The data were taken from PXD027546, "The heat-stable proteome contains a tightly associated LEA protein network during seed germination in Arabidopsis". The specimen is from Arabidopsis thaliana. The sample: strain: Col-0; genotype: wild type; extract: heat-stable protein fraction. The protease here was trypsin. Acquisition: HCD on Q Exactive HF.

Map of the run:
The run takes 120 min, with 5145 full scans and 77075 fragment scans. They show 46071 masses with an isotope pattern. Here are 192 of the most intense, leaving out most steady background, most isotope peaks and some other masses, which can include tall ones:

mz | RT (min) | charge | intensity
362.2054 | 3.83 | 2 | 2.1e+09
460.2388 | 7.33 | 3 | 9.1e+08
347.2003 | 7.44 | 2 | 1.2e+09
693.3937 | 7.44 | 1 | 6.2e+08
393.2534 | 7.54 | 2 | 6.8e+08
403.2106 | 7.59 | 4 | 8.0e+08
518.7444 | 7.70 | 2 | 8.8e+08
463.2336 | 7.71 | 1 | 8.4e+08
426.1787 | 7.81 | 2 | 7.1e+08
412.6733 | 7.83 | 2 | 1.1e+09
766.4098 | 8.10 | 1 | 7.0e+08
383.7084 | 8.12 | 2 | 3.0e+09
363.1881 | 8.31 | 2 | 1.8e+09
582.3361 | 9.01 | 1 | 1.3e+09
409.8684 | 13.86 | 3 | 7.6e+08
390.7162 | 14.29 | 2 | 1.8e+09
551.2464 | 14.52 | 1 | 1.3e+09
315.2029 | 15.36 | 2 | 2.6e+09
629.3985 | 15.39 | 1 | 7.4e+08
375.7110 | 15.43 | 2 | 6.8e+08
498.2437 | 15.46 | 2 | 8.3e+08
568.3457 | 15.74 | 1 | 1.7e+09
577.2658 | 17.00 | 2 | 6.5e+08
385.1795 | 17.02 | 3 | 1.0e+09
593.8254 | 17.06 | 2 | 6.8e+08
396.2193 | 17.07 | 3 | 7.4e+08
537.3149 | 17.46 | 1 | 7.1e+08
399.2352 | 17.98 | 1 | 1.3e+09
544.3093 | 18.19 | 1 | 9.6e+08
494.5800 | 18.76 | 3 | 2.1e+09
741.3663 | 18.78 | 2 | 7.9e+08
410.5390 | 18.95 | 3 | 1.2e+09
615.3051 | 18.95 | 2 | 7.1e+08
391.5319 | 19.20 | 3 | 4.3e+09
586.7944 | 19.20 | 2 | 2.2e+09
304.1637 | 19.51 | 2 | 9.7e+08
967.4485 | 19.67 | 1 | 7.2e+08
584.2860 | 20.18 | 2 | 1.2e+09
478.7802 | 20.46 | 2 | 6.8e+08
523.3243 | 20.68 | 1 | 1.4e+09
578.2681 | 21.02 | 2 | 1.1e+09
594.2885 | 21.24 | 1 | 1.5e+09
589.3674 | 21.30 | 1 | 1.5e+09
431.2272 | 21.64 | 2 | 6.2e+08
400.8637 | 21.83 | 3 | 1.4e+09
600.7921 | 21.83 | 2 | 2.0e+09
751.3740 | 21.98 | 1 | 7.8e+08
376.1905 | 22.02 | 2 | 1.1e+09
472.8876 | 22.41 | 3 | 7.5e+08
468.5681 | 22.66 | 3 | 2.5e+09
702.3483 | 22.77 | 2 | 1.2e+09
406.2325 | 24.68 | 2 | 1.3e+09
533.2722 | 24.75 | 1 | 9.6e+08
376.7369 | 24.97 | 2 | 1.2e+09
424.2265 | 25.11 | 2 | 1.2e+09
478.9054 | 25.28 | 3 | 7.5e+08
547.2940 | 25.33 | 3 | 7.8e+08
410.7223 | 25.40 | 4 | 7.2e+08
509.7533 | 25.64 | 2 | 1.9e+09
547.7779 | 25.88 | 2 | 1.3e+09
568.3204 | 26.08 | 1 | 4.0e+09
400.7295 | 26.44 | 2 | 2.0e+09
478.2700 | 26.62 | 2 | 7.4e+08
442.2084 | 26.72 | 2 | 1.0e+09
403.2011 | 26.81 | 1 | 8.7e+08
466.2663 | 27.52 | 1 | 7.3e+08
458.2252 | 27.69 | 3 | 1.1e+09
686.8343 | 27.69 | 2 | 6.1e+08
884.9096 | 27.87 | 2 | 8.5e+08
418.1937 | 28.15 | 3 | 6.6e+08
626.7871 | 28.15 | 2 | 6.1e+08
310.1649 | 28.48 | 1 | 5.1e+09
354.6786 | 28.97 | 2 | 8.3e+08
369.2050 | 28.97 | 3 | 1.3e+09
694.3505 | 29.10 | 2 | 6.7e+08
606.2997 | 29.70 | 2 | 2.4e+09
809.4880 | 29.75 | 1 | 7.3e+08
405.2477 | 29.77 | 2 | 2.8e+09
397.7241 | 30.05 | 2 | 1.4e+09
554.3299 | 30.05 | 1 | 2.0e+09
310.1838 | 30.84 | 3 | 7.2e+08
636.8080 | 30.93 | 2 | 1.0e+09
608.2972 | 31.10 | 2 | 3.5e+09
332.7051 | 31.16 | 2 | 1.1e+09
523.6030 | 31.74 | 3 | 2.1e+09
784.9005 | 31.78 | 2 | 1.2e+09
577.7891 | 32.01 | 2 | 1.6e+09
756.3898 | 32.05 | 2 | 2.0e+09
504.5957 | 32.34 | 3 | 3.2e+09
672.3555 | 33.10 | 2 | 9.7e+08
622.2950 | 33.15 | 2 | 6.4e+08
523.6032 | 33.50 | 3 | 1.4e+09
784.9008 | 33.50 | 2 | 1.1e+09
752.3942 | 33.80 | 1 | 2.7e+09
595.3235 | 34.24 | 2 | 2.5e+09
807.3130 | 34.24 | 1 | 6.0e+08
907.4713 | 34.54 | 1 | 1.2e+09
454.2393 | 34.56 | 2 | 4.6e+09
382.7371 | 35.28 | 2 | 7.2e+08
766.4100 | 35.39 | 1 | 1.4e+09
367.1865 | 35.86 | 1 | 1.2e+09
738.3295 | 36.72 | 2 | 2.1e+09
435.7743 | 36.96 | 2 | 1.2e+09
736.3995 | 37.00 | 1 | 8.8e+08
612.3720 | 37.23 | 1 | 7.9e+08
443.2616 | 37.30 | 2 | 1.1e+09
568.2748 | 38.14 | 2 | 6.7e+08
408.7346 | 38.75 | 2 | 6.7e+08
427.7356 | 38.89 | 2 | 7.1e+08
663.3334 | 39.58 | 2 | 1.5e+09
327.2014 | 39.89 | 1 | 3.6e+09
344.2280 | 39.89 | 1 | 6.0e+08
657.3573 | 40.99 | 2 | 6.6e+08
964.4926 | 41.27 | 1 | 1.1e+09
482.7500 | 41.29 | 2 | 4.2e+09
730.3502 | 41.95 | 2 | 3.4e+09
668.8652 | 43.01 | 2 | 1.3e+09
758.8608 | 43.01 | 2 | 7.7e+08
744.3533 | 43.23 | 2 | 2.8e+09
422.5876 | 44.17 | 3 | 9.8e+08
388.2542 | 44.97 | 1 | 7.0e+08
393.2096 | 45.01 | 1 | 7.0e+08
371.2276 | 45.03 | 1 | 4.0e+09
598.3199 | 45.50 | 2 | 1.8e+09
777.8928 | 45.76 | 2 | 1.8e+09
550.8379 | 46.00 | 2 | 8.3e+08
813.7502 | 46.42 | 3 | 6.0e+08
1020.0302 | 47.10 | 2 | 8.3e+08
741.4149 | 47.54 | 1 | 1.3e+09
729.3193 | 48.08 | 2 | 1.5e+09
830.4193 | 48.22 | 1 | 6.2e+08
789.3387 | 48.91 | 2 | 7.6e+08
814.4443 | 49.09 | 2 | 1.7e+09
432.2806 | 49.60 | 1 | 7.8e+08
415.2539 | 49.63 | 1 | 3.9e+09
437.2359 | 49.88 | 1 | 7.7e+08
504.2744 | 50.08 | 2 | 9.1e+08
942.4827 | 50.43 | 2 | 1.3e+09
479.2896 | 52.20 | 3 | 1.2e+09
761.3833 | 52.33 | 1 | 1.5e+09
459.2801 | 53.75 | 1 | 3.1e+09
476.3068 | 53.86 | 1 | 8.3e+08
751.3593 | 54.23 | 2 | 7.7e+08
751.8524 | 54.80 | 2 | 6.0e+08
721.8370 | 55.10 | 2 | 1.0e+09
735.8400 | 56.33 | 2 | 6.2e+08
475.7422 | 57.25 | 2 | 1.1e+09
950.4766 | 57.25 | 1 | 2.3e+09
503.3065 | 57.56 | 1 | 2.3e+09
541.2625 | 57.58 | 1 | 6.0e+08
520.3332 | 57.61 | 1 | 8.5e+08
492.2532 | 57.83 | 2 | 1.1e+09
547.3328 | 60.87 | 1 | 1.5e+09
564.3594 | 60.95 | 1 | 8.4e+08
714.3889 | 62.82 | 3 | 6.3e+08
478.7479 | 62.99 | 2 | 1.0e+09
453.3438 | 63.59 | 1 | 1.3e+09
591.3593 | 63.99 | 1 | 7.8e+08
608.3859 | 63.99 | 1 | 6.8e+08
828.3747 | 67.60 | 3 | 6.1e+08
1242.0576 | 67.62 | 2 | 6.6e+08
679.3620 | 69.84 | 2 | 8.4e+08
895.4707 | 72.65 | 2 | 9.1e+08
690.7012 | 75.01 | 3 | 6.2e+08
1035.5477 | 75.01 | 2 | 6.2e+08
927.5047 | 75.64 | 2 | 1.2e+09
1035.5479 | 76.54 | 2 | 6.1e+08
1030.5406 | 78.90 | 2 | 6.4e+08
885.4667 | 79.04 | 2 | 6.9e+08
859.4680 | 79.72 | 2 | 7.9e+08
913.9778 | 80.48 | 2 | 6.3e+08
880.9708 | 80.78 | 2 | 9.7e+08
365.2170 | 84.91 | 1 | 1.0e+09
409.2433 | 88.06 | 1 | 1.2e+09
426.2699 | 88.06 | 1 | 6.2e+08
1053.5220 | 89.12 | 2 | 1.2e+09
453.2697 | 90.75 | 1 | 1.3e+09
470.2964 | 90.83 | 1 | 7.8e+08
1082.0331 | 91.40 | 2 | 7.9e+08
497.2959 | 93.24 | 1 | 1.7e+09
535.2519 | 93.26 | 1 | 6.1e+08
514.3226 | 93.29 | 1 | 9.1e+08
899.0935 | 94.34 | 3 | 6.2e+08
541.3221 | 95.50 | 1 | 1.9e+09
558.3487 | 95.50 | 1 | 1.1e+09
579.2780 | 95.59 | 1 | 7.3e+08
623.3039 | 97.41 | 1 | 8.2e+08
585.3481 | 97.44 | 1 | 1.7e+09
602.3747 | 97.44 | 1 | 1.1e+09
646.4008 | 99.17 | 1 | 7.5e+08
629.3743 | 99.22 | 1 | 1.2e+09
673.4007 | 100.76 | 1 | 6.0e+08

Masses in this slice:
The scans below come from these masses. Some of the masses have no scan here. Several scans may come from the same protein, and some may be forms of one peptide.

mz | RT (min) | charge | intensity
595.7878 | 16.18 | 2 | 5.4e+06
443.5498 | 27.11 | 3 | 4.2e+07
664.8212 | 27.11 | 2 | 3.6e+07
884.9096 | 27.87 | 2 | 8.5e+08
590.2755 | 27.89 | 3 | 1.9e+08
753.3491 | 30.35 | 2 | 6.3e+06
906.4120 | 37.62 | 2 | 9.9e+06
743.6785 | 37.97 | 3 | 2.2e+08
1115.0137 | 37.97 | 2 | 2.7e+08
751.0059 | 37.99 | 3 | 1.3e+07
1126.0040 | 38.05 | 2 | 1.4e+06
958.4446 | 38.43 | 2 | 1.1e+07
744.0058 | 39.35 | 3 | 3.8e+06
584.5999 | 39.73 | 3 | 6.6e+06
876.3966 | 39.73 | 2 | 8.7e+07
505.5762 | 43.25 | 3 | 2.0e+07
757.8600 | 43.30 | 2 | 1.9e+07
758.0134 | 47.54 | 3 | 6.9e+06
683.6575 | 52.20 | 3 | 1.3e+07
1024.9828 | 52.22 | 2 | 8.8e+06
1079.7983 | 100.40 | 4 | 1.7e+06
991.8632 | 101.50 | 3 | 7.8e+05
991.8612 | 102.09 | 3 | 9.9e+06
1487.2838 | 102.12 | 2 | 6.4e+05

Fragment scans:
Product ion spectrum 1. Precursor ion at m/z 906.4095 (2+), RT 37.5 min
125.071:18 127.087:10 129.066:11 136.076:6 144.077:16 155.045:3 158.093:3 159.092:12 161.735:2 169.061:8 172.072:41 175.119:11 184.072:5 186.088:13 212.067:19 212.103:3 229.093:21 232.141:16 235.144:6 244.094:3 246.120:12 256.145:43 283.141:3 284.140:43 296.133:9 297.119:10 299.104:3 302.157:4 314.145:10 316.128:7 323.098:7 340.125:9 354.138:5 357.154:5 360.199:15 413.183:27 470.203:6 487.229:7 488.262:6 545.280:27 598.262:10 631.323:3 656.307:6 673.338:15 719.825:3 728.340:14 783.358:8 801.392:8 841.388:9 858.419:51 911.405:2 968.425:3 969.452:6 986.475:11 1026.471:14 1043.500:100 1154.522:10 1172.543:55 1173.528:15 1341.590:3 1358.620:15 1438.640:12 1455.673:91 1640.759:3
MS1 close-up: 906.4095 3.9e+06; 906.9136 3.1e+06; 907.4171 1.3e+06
Interpreted peaks:
m/z 1043.50: y(10)
m/z 1455.67: y(13)
m/z 1172.54: y(11)
m/z 858.42: y(8)
m/z 284.14: internal PW
m/z 256.15: internal PW-CO
m/z 172.07: b(1)
m/z 545.28: y(5)
m/z 413.18: internal PWE
m/z 229.09: b(2)
m/z 212.07: b(2)-NH3
m/z 232.14: y(2)
m/z 144.08: a(1)
m/z 673.34: y(6)
m/z 360.20: y(3)
m/z 1358.62: y(12)
m/z 1026.47: y(10)-NH3
m/z 728.34: y(13)++
m/z 186.09: internal GQ
m/z 159.09: W immonium
m/z 1438.64: y(13)-NH3
m/z 986.48: y(9)
m/z 175.12: y(1)
m/z 1154.52: y(11)-H2O
m/z 314.15: internal QGQ
m/z 598.26: internal PWEGQ
m/z 340.13: b(3)-NH3
m/z 841.39: y(8)-NH3
m/z 783.36: y(14)-H2O++
m/z 801.39: y(7)
m/z 316.13: internal WE
m/z 969.45: y(9)-NH3
m/z 470.20: internal PWEG
m/z 656.31: y(6)-NH3
m/z 488.26: y(4)
m/z 357.15: b(3)
m/z 1640.76: y(15)
m/z 719.83: y(13)-NH3++
m/z 158.09: y(1)-NH3
m/z 283.14: internal GQP
m/z 1341.59: y(12)-NH3
Rank 1: [Carbamyl]-QGQPWEGQGQQGQQGR
Certainty: 85%

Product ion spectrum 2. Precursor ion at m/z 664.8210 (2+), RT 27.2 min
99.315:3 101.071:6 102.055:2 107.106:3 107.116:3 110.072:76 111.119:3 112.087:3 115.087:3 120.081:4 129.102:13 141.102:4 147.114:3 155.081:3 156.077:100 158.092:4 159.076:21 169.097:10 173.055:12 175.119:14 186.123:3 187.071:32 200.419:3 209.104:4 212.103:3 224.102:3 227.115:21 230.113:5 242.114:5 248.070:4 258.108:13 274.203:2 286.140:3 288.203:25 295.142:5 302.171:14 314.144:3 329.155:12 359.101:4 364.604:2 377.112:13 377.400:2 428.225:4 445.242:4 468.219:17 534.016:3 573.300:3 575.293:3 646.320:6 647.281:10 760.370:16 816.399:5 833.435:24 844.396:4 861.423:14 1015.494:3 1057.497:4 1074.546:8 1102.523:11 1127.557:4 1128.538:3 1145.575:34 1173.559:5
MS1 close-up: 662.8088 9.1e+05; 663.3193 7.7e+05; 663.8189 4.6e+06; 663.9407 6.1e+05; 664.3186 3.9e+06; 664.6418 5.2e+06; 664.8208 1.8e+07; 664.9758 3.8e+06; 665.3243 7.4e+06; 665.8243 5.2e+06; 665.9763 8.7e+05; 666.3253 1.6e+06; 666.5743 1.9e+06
Interpreted peaks:
m/z 156.08: y(1)
m/z 110.07: H immonium
m/z 1145.58: a(12)
m/z 159.08: internal SA
m/z 227.12: y(2)
m/z 468.22: y(5)
m/z 760.37: b(7)
m/z 861.42: b(8)
m/z 173.06: internal GD
m/z 329.16: b(3)
m/z 1102.52: b(11)
m/z 646.32: b(6)
m/z 1173.56: b(12)
m/z 242.11: internal PGS
m/z 120.08: F immonium
m/z 209.10: y(2)-H2O
m/z 844.40: b(8)-NH3
m/z 428.23: b(4)
m/z 155.08: internal PG
m/z 224.10: internal PGS-H2O
m/z 314.14: y(3)
m/z 112.09: R-NH3 immonium
m/z 575.29: b(5)
m/z 1015.49: b(10)
Rank 1: RGDVFANTPGSAH
Certainty: 99%

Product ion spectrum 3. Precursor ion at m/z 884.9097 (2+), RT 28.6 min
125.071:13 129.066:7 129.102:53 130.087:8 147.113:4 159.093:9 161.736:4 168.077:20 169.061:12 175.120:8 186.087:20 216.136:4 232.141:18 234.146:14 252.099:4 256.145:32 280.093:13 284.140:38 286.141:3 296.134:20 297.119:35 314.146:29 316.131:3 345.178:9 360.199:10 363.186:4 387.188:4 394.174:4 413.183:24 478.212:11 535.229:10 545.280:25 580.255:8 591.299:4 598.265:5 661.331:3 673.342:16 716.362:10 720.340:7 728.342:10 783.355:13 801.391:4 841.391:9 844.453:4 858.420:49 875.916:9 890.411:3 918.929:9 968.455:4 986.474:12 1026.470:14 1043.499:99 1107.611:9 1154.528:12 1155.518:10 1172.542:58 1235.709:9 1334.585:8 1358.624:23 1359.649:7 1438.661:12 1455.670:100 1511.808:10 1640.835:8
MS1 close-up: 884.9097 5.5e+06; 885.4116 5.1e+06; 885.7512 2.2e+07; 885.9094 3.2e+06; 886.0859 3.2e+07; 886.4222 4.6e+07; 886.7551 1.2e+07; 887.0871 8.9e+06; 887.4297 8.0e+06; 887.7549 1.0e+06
Against scan 1, the neutral mass is about 43.00 Da lighter. Recurring here: scan 1's y(7), y(8), y(9), y(10), y(11), y(12), y(13) and y(13)++. Shifted by that mass: scan 1's b(3) to 314.15.
Interpreted peaks:
m/z 1455.67: y(13)
m/z 1043.50: y(10)
m/z 1172.54: y(11)
m/z 858.42: y(8)
m/z 284.14: internal PW
m/z 297.12: b(3)-NH3
m/z 256.15: internal PW-CO
m/z 314.15: b(3)
m/z 545.28: y(5)
m/z 413.18: internal PWE
m/z 1358.62: y(12)
m/z 296.13: b(3)-H2O
m/z 168.08: b(2)-H2O
m/z 186.09: b(2)
m/z 232.14: y(2)
m/z 673.34: y(6)
m/z 1026.47: y(10)-NH3
m/z 1154.53: y(11)-H2O
m/z 1438.66: y(13)-NH3
m/z 169.06: b(2)-NH3
m/z 986.47: y(9)
m/z 728.34: y(13)++
m/z 360.20: y(3)
m/z 1155.52: y(11)-NH3
m/z 159.09: W immonium
m/z 841.39: y(8)-NH3
m/z 875.92: parent-H2O++
m/z 175.12: y(1)
m/z 580.26: b(5)-NH3
m/z 598.27: internal PWEGQ
m/z 801.39: y(7)
m/z 394.17: b(4)-NH3
m/z 316.13: internal WE
Rank 1: QGQPWEGQGQQGQQGR
Certainty: 99%

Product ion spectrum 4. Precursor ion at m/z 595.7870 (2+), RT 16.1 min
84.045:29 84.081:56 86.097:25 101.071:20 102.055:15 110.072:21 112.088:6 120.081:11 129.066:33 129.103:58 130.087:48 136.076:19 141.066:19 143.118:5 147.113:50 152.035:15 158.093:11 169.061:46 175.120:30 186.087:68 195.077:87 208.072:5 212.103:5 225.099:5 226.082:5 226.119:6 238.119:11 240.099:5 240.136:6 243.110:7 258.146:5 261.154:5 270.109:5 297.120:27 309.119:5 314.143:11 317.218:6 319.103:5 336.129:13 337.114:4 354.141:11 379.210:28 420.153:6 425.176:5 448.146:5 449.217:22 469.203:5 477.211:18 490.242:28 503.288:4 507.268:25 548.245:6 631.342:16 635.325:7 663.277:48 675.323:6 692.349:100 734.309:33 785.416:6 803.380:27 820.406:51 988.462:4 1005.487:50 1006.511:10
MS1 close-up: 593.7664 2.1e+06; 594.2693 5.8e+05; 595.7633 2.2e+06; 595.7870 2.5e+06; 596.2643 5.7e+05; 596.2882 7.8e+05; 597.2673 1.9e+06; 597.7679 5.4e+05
Interpreted peaks:
m/z 692.35: y(6)
m/z 186.09: b(2)
m/z 820.41: y(7)
m/z 1005.49: y(9)
m/z 169.06: b(2)-NH3
m/z 175.12: y(1)
m/z 84.05: Q-NH3 immonium
m/z 379.21: y(3)
m/z 490.24: y(4)-NH3
m/z 803.38: y(7)-NH3
m/z 507.27: y(4)
m/z 101.07: Q immonium
m/z 120.08: F immonium
m/z 354.14: b(4)-NH3
m/z 158.09: a(2)
m/z 243.11: b(3)
m/z 635.33: y(5)
m/z 675.32: y(6)-NH3
m/z 112.09: R-NH3 immonium
m/z 225.10: b(3)-H2O
m/z 226.08: b(3)-NH3
m/z 988.46: y(9)-NH3
Rank 1: GQGQQGQQGFR
Certainty: 99%

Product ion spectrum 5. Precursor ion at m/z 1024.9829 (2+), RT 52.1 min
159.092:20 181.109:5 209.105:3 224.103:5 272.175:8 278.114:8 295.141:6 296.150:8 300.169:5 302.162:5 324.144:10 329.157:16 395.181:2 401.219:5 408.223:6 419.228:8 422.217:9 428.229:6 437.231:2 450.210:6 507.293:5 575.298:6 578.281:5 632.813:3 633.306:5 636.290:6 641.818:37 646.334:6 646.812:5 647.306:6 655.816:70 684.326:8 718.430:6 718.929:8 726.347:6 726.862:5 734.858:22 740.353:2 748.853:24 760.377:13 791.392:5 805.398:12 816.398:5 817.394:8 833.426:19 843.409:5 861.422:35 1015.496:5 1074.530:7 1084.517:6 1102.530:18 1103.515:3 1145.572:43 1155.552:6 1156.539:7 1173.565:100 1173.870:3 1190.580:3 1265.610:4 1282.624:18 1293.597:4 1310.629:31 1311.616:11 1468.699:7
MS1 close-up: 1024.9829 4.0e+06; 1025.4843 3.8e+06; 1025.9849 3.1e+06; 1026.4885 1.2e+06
Against scan 2, this peptide measures about 720.32 Da heavier. Recurring here: scan 2's b(4), b(5), b(6), b(7), b(8), b(10), b(11) and b(12).
Interpreted peaks:
m/z 1173.57: b(12)
m/z 655.82: b(13)++
m/z 1145.57: a(12)
m/z 861.42: b(8)
m/z 1310.63: b(13)
m/z 748.85: b(14)++
m/z 159.09: W immonium
m/z 833.43: a(8)
m/z 1102.53: b(11)
m/z 1282.62: a(13)
m/z 329.16: b(3)
m/z 760.38: b(7)
m/z 805.40: b(15)++
m/z 324.14: internal HW
m/z 296.15: internal HW-CO
m/z 272.18: internal WI-CO
m/z 278.11: internal YN
m/z 1156.54: b(12)-NH3
m/z 1074.53: a(11)
m/z 1084.52: b(11)-H2O
m/z 1155.55: b(12)-H2O
m/z 646.33: b(6)
m/z 636.29: y(12)-H2O++
m/z 575.30: b(5)
m/z 450.21: internal PGSAH
m/z 647.31: b(13)-NH3++
m/z 428.23: b(4)
m/z 578.28: b(12)-H2O++
m/z 646.81: b(13)-H2O++
m/z 181.11: internal AH-CO
m/z 300.17: internal WI
m/z 843.41: b(8)-H2O
m/z 1015.50: b(10)
m/z 1293.60: b(13)-NH3
m/z 209.11: internal AH
m/z 437.23: internal HWI
m/z 395.18: internal AHW
Rank 1: RGDVFANTPGSAHWIYNSG
Certainty: 99%

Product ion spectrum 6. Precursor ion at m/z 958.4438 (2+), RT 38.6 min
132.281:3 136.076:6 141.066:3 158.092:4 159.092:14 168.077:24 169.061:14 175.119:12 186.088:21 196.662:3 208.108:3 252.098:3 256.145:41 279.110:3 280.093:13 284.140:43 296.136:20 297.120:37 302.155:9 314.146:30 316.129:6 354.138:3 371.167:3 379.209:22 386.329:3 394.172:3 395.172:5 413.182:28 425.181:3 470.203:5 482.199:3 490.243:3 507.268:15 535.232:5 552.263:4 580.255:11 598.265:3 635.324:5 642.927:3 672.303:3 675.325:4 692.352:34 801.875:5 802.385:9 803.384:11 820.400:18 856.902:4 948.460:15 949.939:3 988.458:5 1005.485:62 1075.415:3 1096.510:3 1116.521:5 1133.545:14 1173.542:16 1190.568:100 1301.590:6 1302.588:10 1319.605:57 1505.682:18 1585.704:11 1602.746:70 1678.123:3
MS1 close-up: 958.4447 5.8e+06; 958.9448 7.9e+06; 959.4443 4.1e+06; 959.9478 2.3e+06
Against scan 4, this peptide measures about 725.31 Da heavier. Recurring here: scan 4's y(1), y(3), y(4), y(5), y(6), y(7) and y(9).
Interpreted peaks:
m/z 1190.57: y(11)
m/z 1602.75: y(14)
m/z 1005.49: y(9)
m/z 1319.61: y(12)
m/z 284.14: internal PW
m/z 256.15: internal PW-CO
m/z 297.12: b(3)-NH3
m/z 692.35: y(6)
m/z 314.15: b(3)
m/z 413.18: internal PWE
m/z 168.08: b(2)-H2O
m/z 379.21: y(3)
m/z 186.09: b(2)
m/z 296.14: b(3)-H2O
m/z 1505.68: y(13)
m/z 820.40: y(7)
m/z 1173.54: y(11)-NH3
m/z 507.27: y(4)
m/z 948.46: y(8)
m/z 159.09: W immonium
m/z 1133.55: y(10)
m/z 169.06: b(2)-NH3
m/z 175.12: y(1)
m/z 580.26: b(5)-NH3
m/z 803.38: y(7)-NH3
m/z 1585.70: y(14)-NH3
m/z 1302.59: y(12)-NH3
m/z 316.13: internal WE
m/z 1301.59: y(12)-H2O
m/z 635.32: y(5)
m/z 1116.52: y(10)-NH3
m/z 988.46: y(9)-NH3
m/z 801.88: y(14)++
m/z 395.17: internal PWE-H2O
m/z 470.20: internal PWEG
m/z 158.09: a(2)
m/z 675.33: y(6)-NH3
m/z 856.90: y(15)-H2O++
m/z 394.17: b(4)-NH3
m/z 949.94: parent-NH3++
m/z 490.24: y(4)-NH3
m/z 598.27: internal PWEGQ
m/z 371.17: internal GQGQ
Rank 1: QGQPWEGQGQQGQQGFR
Certainty: 99%

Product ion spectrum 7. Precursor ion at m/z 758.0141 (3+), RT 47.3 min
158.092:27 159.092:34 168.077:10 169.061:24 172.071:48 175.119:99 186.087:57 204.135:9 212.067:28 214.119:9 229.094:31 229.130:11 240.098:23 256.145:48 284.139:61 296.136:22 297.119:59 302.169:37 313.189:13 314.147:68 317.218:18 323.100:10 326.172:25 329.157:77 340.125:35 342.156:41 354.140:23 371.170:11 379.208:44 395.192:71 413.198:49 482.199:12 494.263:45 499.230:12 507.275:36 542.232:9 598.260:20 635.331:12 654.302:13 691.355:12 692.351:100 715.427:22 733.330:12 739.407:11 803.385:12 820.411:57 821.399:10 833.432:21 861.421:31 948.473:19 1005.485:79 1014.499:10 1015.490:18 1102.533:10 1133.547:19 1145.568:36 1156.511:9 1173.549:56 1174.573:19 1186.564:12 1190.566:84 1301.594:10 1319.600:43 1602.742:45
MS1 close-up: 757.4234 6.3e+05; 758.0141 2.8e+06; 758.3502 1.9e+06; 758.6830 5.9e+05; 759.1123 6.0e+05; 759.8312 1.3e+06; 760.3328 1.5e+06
Interpreted peaks: no ion series assigned
Rank 1: no peptide assigned

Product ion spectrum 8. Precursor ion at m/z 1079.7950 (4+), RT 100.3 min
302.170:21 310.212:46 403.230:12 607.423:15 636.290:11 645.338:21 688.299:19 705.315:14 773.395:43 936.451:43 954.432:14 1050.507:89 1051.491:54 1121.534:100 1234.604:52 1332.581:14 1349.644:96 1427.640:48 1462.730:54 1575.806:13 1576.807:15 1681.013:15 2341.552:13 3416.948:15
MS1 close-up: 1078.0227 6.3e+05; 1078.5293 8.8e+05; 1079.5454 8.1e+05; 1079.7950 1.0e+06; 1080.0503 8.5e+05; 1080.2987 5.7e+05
Interpreted peaks:
m/z 1121.53: y(9)
m/z 1349.64: y(11)
m/z 1050.51: y(8)
m/z 1462.73: y(12)
m/z 1234.60: y(10)
m/z 310.21: internal PLV
m/z 773.40: y(6)
m/z 936.45: y(7)
m/z 645.34: y(5)
m/z 688.30: b(7)-NH3
m/z 1576.81: y(13) M+1
m/z 705.32: b(7)
m/z 1575.81: y(13)
m/z 403.23: y(3)
m/z 636.29: internal PGSAHW
Rank 1: GDVFANTPGSAHWIYN[Deamidated]SGEQPLVIIALLDIANYQNQLDR via the M+2 peak
Certainty: 65%
Also possible: GDVFANTPGSAHWIYNSGEQ[Deamidated]PLVIIALLDIANYQNQLDR via the M+2 peak, probability 15%; GDVFAN[Deamidated]TPGSAHWIYNSGEQPLVIIALLDIANYQNQLDR via the M+2 peak, probability 5%; GDVFANTPGSAHWIYNSGEQPLVIIALLDIANYQNQLDR via the M+3 peak, probability 5%
The 1 Da shift has two readings: isotope or deamidation.

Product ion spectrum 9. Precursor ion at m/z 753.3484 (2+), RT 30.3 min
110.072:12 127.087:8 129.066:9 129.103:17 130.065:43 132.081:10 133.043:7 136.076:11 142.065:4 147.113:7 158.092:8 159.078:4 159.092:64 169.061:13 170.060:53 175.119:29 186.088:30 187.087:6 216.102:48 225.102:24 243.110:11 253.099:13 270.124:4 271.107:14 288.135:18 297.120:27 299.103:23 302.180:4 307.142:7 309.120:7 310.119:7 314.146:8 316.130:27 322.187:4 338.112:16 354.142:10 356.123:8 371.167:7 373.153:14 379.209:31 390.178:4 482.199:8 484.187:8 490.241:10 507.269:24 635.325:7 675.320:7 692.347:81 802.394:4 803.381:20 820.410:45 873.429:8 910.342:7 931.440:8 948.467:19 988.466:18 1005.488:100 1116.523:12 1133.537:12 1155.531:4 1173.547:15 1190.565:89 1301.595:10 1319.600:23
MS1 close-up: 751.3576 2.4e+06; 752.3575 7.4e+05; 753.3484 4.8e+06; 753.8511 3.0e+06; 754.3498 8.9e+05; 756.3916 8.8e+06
Against scan 4, this peptide measures about 315.12 Da heavier. The peaks in common include scan 4's y(1), y(3), y(4), y(5), y(6), y(7) and y(9).
Interpreted peaks:
m/z 1005.49: y(9)
m/z 1190.57: y(11)
m/z 692.35: y(6)
m/z 159.09: W immonium
m/z 820.41: y(7)
m/z 379.21: y(3)
m/z 186.09: internal GQ
m/z 175.12: y(1)
m/z 316.13: b(2)
m/z 507.27: y(4)
m/z 1319.60: y(12)
m/z 803.38: y(7)-NH3
m/z 948.47: y(8)
m/z 288.14: a(2)
m/z 988.47: y(9)-NH3
m/z 1173.55: y(11)-NH3
m/z 373.15: b(3)
m/z 1133.54: y(10)
m/z 1116.52: y(10)-NH3
m/z 243.11: internal GQG
m/z 490.24: y(4)-NH3
m/z 1301.60: y(12)-H2O
m/z 158.09: y(1)-NH3
m/z 931.44: y(8)-NH3
m/z 314.15: internal QGQ
m/z 484.19: b(4)-NH3
m/z 635.33: y(5)
m/z 675.32: y(6)-NH3
m/z 371.17: internal GQGQ
m/z 322.19: y(2)
Rank 1: WEGQGQQGQQGFR
Certainty: 99%

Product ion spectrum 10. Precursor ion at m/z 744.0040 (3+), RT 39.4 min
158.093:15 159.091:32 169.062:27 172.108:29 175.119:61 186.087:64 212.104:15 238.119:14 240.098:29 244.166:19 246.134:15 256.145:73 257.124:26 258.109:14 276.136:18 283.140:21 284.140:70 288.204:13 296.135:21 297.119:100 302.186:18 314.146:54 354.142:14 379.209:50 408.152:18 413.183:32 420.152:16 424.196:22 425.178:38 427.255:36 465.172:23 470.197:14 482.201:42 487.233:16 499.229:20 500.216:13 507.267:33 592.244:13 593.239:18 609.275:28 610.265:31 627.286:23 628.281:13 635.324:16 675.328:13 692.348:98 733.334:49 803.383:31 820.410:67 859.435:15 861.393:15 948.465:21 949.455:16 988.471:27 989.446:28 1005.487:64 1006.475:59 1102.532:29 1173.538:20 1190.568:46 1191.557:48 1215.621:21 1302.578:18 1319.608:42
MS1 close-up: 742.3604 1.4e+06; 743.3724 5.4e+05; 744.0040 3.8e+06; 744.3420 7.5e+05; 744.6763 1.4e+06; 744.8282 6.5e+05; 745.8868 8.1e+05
Interpreted peaks:
m/z 297.12: b(3)-NH3
m/z 692.35: y(6)
m/z 256.15: internal PW-CO
m/z 284.14: internal PW
m/z 820.41: y(7)
m/z 1005.49: y(9)
m/z 186.09: b(2)
m/z 175.12: y(1)
m/z 314.15: b(3)
m/z 379.21: y(3)
m/z 1190.57: y(11)
m/z 482.20: b(5)-NH3
m/z 1319.61: y(12)
m/z 425.18: b(4)-NH3
m/z 507.27: y(4)
m/z 413.18: internal PWE
m/z 159.09: W immonium
m/z 803.38: y(7)-NH3
m/z 609.28: b(6)-H2O
m/z 169.06: b(2)-NH3
m/z 257.12: internal QQ
m/z 627.29: b(6)
m/z 424.20: b(4)-H2O
m/z 296.14: b(3)-H2O
m/z 948.47: y(8)
m/z 283.14: internal GQP
m/z 1173.54: y(11)-NH3
m/z 499.23: b(5)
m/z 1302.58: y(12)-NH3
m/z 635.32: y(5)
m/z 158.09: a(2)
m/z 675.33: y(6)-NH3
Rank 1: QGQQGQPWEGQGQQGQQGFR via the M+1 peak
Certainty: 30%
Also possible: QGQQGQPWEGQ[Deamidated]GQQGQQGFR, probability 15%; QGQQGQPWEGQGQ[Deamidated]QGQQGFR, probability 10%; QGQQGQ[Deamidated]PWEGQGQQGQQGFR, probability 10%

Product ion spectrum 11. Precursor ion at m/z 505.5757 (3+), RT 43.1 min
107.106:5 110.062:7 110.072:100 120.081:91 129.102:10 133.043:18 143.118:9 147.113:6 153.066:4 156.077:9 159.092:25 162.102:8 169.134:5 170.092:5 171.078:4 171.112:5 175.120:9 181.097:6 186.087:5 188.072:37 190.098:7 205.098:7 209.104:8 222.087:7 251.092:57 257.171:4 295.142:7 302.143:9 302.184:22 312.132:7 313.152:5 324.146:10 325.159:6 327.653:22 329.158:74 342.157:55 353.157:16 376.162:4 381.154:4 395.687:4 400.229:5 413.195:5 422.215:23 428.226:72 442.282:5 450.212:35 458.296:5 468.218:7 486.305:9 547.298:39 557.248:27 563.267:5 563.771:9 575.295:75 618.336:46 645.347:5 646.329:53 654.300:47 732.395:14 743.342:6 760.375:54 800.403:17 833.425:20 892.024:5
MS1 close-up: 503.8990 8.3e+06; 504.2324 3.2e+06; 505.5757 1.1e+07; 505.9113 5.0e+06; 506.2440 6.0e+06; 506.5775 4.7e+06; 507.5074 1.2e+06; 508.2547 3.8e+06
Compared with scan 2, the neutral mass is about 186.08 Da heavier. Shared peaks include that scan's b(3), b(4), b(5), b(6) and b(7). Moved by the same mass: that scan's y(1) to 342.16 (y(2) here), y(2) to 413.20 (y(3) here), y(5) to 654.30 (y(6) here).
Interpreted peaks:
m/z 110.07: H immonium
m/z 120.08: F immonium
m/z 575.30: b(5)
m/z 329.16: b(3)
m/z 428.23: b(4)
m/z 342.16: y(2)
m/z 760.38: b(7)
m/z 646.33: b(6)
m/z 654.30: y(6)
m/z 618.34: a(6)
m/z 547.30: a(5)
m/z 450.21: internal PGSAH
m/z 557.25: y(5)
m/z 159.09: W immonium
m/z 327.65: y(6)++
m/z 353.16: internal GSAH
m/z 324.15: y(2)-H2O
m/z 156.08: b(3)-H2O++
m/z 209.10: internal AH
m/z 312.13: b(3)-NH3
m/z 205.10: y(1)
m/z 295.14: internal NTP-H2O
m/z 743.34: b(7)-NH3
m/z 400.23: a(4)
m/z 413.20: y(3)
m/z 313.15: internal NTP
m/z 186.09: internal AN
Rank 1: RGDVFANTPGSAHW
Certainty: 99%

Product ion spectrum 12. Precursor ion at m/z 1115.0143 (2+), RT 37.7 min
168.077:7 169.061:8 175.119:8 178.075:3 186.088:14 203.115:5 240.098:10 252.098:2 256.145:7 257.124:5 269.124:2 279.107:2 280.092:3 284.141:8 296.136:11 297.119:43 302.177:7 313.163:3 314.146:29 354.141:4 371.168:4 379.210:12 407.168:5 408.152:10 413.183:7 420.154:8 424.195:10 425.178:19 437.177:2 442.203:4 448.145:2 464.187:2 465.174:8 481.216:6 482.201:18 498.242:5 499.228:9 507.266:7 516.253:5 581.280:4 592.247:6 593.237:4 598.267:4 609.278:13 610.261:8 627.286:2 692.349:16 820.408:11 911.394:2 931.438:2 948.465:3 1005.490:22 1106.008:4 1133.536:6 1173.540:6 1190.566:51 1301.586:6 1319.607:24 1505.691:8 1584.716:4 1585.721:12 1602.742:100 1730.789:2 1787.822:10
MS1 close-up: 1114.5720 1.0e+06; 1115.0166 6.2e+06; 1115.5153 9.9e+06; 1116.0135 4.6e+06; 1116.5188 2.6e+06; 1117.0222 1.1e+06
Relative to scan 6, this peptide measures about 313.14 Da heavier. Shared peaks include scan 6's y(7), y(8), y(9), y(10), y(11), y(12), y(13) and y(14).
Interpreted peaks:
m/z 1602.74: y(14)
m/z 1190.57: y(11)
m/z 297.12: b(3)-NH3
m/z 314.15: b(3)
m/z 1319.61: y(12)
m/z 1005.49: y(9)
m/z 425.18: b(4)-NH3
m/z 482.20: b(5)-NH3
m/z 692.35: y(6)
m/z 186.09: b(2)
m/z 609.28: b(6)-H2O
m/z 1585.72: y(14)-NH3
m/z 379.21: y(3)
m/z 296.14: b(3)-H2O
m/z 820.41: y(7)
m/z 1787.82: y(16)
m/z 424.20: b(4)-H2O
m/z 499.23: b(5)
m/z 610.26: b(6)-NH3
m/z 175.12: y(1)
m/z 1505.69: y(13)
m/z 284.14: internal PW
m/z 169.06: b(2)-NH3
m/z 168.08: b(2)-H2O
m/z 256.15: internal PW-CO
m/z 413.18: internal PWE
m/z 507.27: y(4)
m/z 481.22: b(5)-H2O
m/z 1173.54: y(11)-NH3
m/z 1133.54: y(10)
m/z 257.12: internal QQ
m/z 442.20: b(4)
m/z 1584.72: y(14)-H2O
m/z 1106.01: parent-H2O++
m/z 371.17: internal GQQG
m/z 598.27: internal PWEGQ
m/z 948.47: y(8)
m/z 627.29: b(6)
m/z 1730.79: y(15)
m/z 931.44: y(8)-NH3
Rank 1: QGQQGQPWEGQGQQGQQGFR
Certainty: 99%

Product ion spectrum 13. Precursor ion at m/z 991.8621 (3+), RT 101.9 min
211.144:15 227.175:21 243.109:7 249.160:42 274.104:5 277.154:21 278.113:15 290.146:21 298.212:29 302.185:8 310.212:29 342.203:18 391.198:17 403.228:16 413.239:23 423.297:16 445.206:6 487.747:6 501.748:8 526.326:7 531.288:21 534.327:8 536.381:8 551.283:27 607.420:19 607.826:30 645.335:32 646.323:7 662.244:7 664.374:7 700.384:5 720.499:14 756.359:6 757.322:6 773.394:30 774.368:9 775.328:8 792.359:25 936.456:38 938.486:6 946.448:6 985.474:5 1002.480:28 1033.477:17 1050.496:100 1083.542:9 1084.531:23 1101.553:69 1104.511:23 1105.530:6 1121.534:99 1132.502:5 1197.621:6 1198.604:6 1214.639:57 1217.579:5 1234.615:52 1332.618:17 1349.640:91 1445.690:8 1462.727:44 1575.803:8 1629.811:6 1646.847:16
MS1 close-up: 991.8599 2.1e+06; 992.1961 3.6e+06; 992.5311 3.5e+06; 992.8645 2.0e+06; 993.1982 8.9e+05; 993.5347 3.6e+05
Interpreted peaks:
m/z 1050.50: y(8)
m/z 1121.53: y(9)
m/z 1349.64: y(11)
m/z 1101.55: b(10)
m/z 1214.64: b(11)
m/z 1234.62: y(10)
m/z 1462.73: y(12)
m/z 249.16: a(2)
m/z 936.46: y(7)
m/z 645.34: y(5)
m/z 773.39: y(6)
m/z 310.21: internal PLV
m/z 298.21: internal IIA
m/z 1002.48: b(9)
m/z 792.36: b(7)
m/z 413.24: internal ALLD
m/z 1104.51: y(9)-NH3
m/z 1084.53: b(10)-NH3
m/z 277.15: b(2)
m/z 290.15: y(2)
m/z 531.29: y(4)
m/z 227.18: internal II
m/z 607.42: internal PLVIIA
m/z 342.20: internal LLD
m/z 391.20: b(3)
m/z 1332.62: y(11)-NH3
m/z 1033.48: y(8)-NH3
m/z 403.23: y(3)
m/z 1646.85: y(14)
m/z 423.30: internal PLVI
m/z 278.11: internal YN
m/z 211.14: internal PL
m/z 1083.54: b(10)-H2O
m/z 1575.80: y(13)
m/z 536.38: internal PLVII
m/z 775.33: b(7)-NH3
m/z 1445.69: y(12)-NH3
m/z 243.11: internal QN
m/z 756.36: y(6)-NH3
m/z 1197.62: b(11)-NH3
m/z 1629.81: y(14)-NH3
m/z 1217.58: y(10)-NH3
m/z 274.10: internal SGE
m/z 985.47: b(9)-NH3
Rank 1: IYNSGEQPLVIIALLDIANYQNQLDR
Certainty: 99%

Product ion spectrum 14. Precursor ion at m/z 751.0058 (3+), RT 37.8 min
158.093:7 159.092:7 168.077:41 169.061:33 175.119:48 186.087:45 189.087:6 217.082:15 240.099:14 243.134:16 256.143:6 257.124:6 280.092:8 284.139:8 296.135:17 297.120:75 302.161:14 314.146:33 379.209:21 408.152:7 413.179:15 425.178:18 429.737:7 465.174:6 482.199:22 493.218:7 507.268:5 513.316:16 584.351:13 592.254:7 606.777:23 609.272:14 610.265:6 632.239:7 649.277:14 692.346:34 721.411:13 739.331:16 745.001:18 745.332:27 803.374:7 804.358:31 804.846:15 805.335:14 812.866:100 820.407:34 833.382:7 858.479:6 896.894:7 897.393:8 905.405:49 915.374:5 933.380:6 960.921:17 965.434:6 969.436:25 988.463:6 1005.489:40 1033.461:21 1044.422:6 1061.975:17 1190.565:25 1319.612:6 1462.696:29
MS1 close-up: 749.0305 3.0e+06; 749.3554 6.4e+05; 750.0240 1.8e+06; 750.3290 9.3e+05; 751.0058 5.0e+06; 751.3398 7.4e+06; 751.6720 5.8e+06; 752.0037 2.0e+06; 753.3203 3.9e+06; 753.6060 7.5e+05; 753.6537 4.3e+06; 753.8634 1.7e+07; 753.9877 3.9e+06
Against scan 12, the neutral mass is about 21.98 Da heavier. Shared peaks include scan 12's b(3), y(1), y(3), y(4), y(6), y(7), y(9) and y(11).
Interpreted peaks:
m/z 812.87: y(14)++
m/z 297.12: b(3)-NH3
m/z 905.41: y(16)++
m/z 175.12: y(1)
m/z 186.09: b(2)
m/z 168.08: b(2)-H2O
m/z 1005.49: y(9)
m/z 820.41: y(7)
m/z 692.35: y(6)
m/z 169.06: b(2)-NH3
m/z 314.15: b(3)
m/z 804.36: y(14)-NH3++
m/z 745.33: parent-NH3+++
m/z 1190.57: y(11)
m/z 969.44: y(17)++
m/z 482.20: b(5)-NH3
m/z 379.21: y(3)
m/z 1033.46: y(18)++
m/z 425.18: b(4)-NH3
m/z 745.00: parent-H2O+++
m/z 1061.98: y(19)++
m/z 296.14: b(3)-H2O
m/z 960.92: y(17)-NH3++
m/z 609.27: b(6)-H2O
m/z 897.39: y(16)-NH3++ M+1
m/z 284.14: internal PW
m/z 159.09: W immonium
m/z 158.09: a(2)
m/z 803.37: y(7)-NH3
m/z 896.89: y(16)-NH3++
m/z 988.46: y(9)-NH3
m/z 256.14: internal PW-CO
m/z 257.12: internal QQ
m/z 1044.42: b(9)-NH3
m/z 507.27: y(4)
Rank 1: QGQQGQPWEGQGQQGQQGFR with a sodium ion in place of a proton (+21.982 Da); the site is not settled
Certainty: 90%

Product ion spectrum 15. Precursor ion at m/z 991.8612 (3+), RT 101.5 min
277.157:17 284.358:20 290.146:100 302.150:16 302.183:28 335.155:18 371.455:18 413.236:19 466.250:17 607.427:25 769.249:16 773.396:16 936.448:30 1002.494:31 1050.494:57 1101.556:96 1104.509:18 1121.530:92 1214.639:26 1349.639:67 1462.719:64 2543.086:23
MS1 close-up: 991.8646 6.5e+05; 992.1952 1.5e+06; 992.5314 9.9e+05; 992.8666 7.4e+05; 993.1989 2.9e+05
Same precursor as scan 13 and at about the same time. Shared peaks include that scan's b(11), y(2), y(6), y(7), y(8), y(9), y(11) and y(12).
Interpreted peaks:
m/z 290.15: y(2)
m/z 1101.56: b(10)
m/z 1121.53: y(9)
m/z 1349.64: y(11)
m/z 1462.72: y(12)
m/z 1050.49: y(8)
m/z 1002.49: b(9)
m/z 936.45: y(7)
m/z 1214.64: b(11)
m/z 413.24: internal ALLD
m/z 1104.51: y(9)-NH3
m/z 277.16: b(2)
m/z 773.40: y(6)
Rank 1: IYNSGEQPLVIIALLDIANYQNQLDR
Certainty: 90%

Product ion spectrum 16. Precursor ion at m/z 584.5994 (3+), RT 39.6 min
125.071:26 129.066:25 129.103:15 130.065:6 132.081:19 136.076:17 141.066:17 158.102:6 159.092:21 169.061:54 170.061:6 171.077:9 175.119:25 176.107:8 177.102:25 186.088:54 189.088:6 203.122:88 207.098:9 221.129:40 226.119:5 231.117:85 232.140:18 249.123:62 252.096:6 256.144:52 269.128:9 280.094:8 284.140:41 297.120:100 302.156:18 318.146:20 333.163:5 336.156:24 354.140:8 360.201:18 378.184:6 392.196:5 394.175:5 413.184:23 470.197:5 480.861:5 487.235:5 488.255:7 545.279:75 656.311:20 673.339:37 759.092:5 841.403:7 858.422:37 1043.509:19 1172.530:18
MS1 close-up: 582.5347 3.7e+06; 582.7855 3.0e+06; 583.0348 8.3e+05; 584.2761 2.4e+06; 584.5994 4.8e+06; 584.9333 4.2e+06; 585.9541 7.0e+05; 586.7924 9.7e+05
Against scan 3, the neutral mass is about 17.03 Da lighter. Recurring here: that scan's y(1), y(2), y(3), y(5), y(6), y(8), y(10) and y(11). Shifted by that mass: scan 3's b(2) to 169.06, b(3) to 297.12.
Interpreted peaks:
m/z 297.12: b(3)
m/z 545.28: y(5)
m/z 169.06: b(2)
m/z 186.09: internal GQ
m/z 256.14: internal PW-CO
m/z 284.14: internal PW
m/z 673.34: y(6)
m/z 858.42: y(8)
m/z 175.12: y(1)
m/z 413.18: internal PWE
m/z 159.09: W immonium
m/z 656.31: y(6)-NH3
m/z 1043.51: y(10)
m/z 232.14: y(2)
m/z 360.20: y(3)
m/z 1172.53: y(11)
m/z 141.07: a(2)
m/z 269.13: a(3)
m/z 280.09: b(3)-NH3
m/z 488.26: y(4)
m/z 841.40: y(8)-NH3
m/z 394.18: b(4)
m/z 226.12: internal QP
Rank 1: [Gln->pyro-Glu]-QGQPWEGQGQQGQQGR
Certainty: 99%

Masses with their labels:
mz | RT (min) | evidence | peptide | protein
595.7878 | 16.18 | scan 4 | GQGQQGQQGFR | CRC
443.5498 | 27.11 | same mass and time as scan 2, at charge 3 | RGDVFANTPGSAH | CRC
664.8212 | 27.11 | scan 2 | RGDVFANTPGSAH | CRC
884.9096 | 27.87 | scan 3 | QGQPWEGQGQQGQQGR | CRC
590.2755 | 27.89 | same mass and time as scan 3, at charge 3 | QGQPWEGQGQQGQQGR | CRC
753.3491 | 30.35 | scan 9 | WEGQGQQGQQGFR | CRC
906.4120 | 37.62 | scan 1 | [Carbamyl]-QGQPWEGQGQQGQQGR | CRC
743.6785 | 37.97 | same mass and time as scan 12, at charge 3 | QGQQGQPWEGQGQQGQQGFR | CRC
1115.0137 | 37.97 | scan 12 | QGQQGQPWEGQGQQGQQGFR | CRC
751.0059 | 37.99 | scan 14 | QGQQGQPWEGQGQQGQQGFR with a sodium ion in place of a proton (+21.982 Da) (unlocalised) | CRC
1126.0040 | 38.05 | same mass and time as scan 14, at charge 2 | QGQQGQPWEGQGQQGQQGFR + a sodium ion in place of a proton (+21.982 Da) (site open) | CRC
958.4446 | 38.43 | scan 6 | QGQPWEGQGQQGQQGFR | CRC
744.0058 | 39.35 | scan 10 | QGQQGQPWEGQGQQGQQGFR via the M+1 peak (only a guess) | CRC, if the peptide is right
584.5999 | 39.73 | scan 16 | [Gln->pyro-Glu]-QGQPWEGQGQQGQQGR | CRC
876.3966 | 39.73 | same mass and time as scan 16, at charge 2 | [Gln->pyro-Glu]-QGQPWEGQGQQGQQGR | CRC
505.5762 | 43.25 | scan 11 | RGDVFANTPGSAHW | CRC
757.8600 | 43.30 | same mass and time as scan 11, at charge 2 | RGDVFANTPGSAHW | CRC
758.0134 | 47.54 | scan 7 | unassigned | -
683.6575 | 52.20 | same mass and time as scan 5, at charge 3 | RGDVFANTPGSAHWIYNSG | CRC
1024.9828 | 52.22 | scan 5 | RGDVFANTPGSAHWIYNSG | CRC
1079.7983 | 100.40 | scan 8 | GDVFANTPGSAHWIYN[Deamidated]SGEQPLVIIALLDIANYQNQLDR via the M+2 peak (uncertain) | CRC
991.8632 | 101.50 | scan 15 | IYNSGEQPLVIIALLDIANYQNQLDR | CRC
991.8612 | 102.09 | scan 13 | IYNSGEQPLVIIALLDIANYQNQLDR | CRC
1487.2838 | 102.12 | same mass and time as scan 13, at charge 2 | IYNSGEQPLVIIALLDIANYQNQLDR | CRC

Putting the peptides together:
- Scans 1, 2, 3, 4, 5, 6, 8, 9, 11, 12, 13, 14, 15 and 16: 10 peptides of 12S seed storage protein CRC (CRC, Q96318). These scans cover residues 139-154, 171-190 and 201-240 of its 524 residues. Scan 10 may belong here too.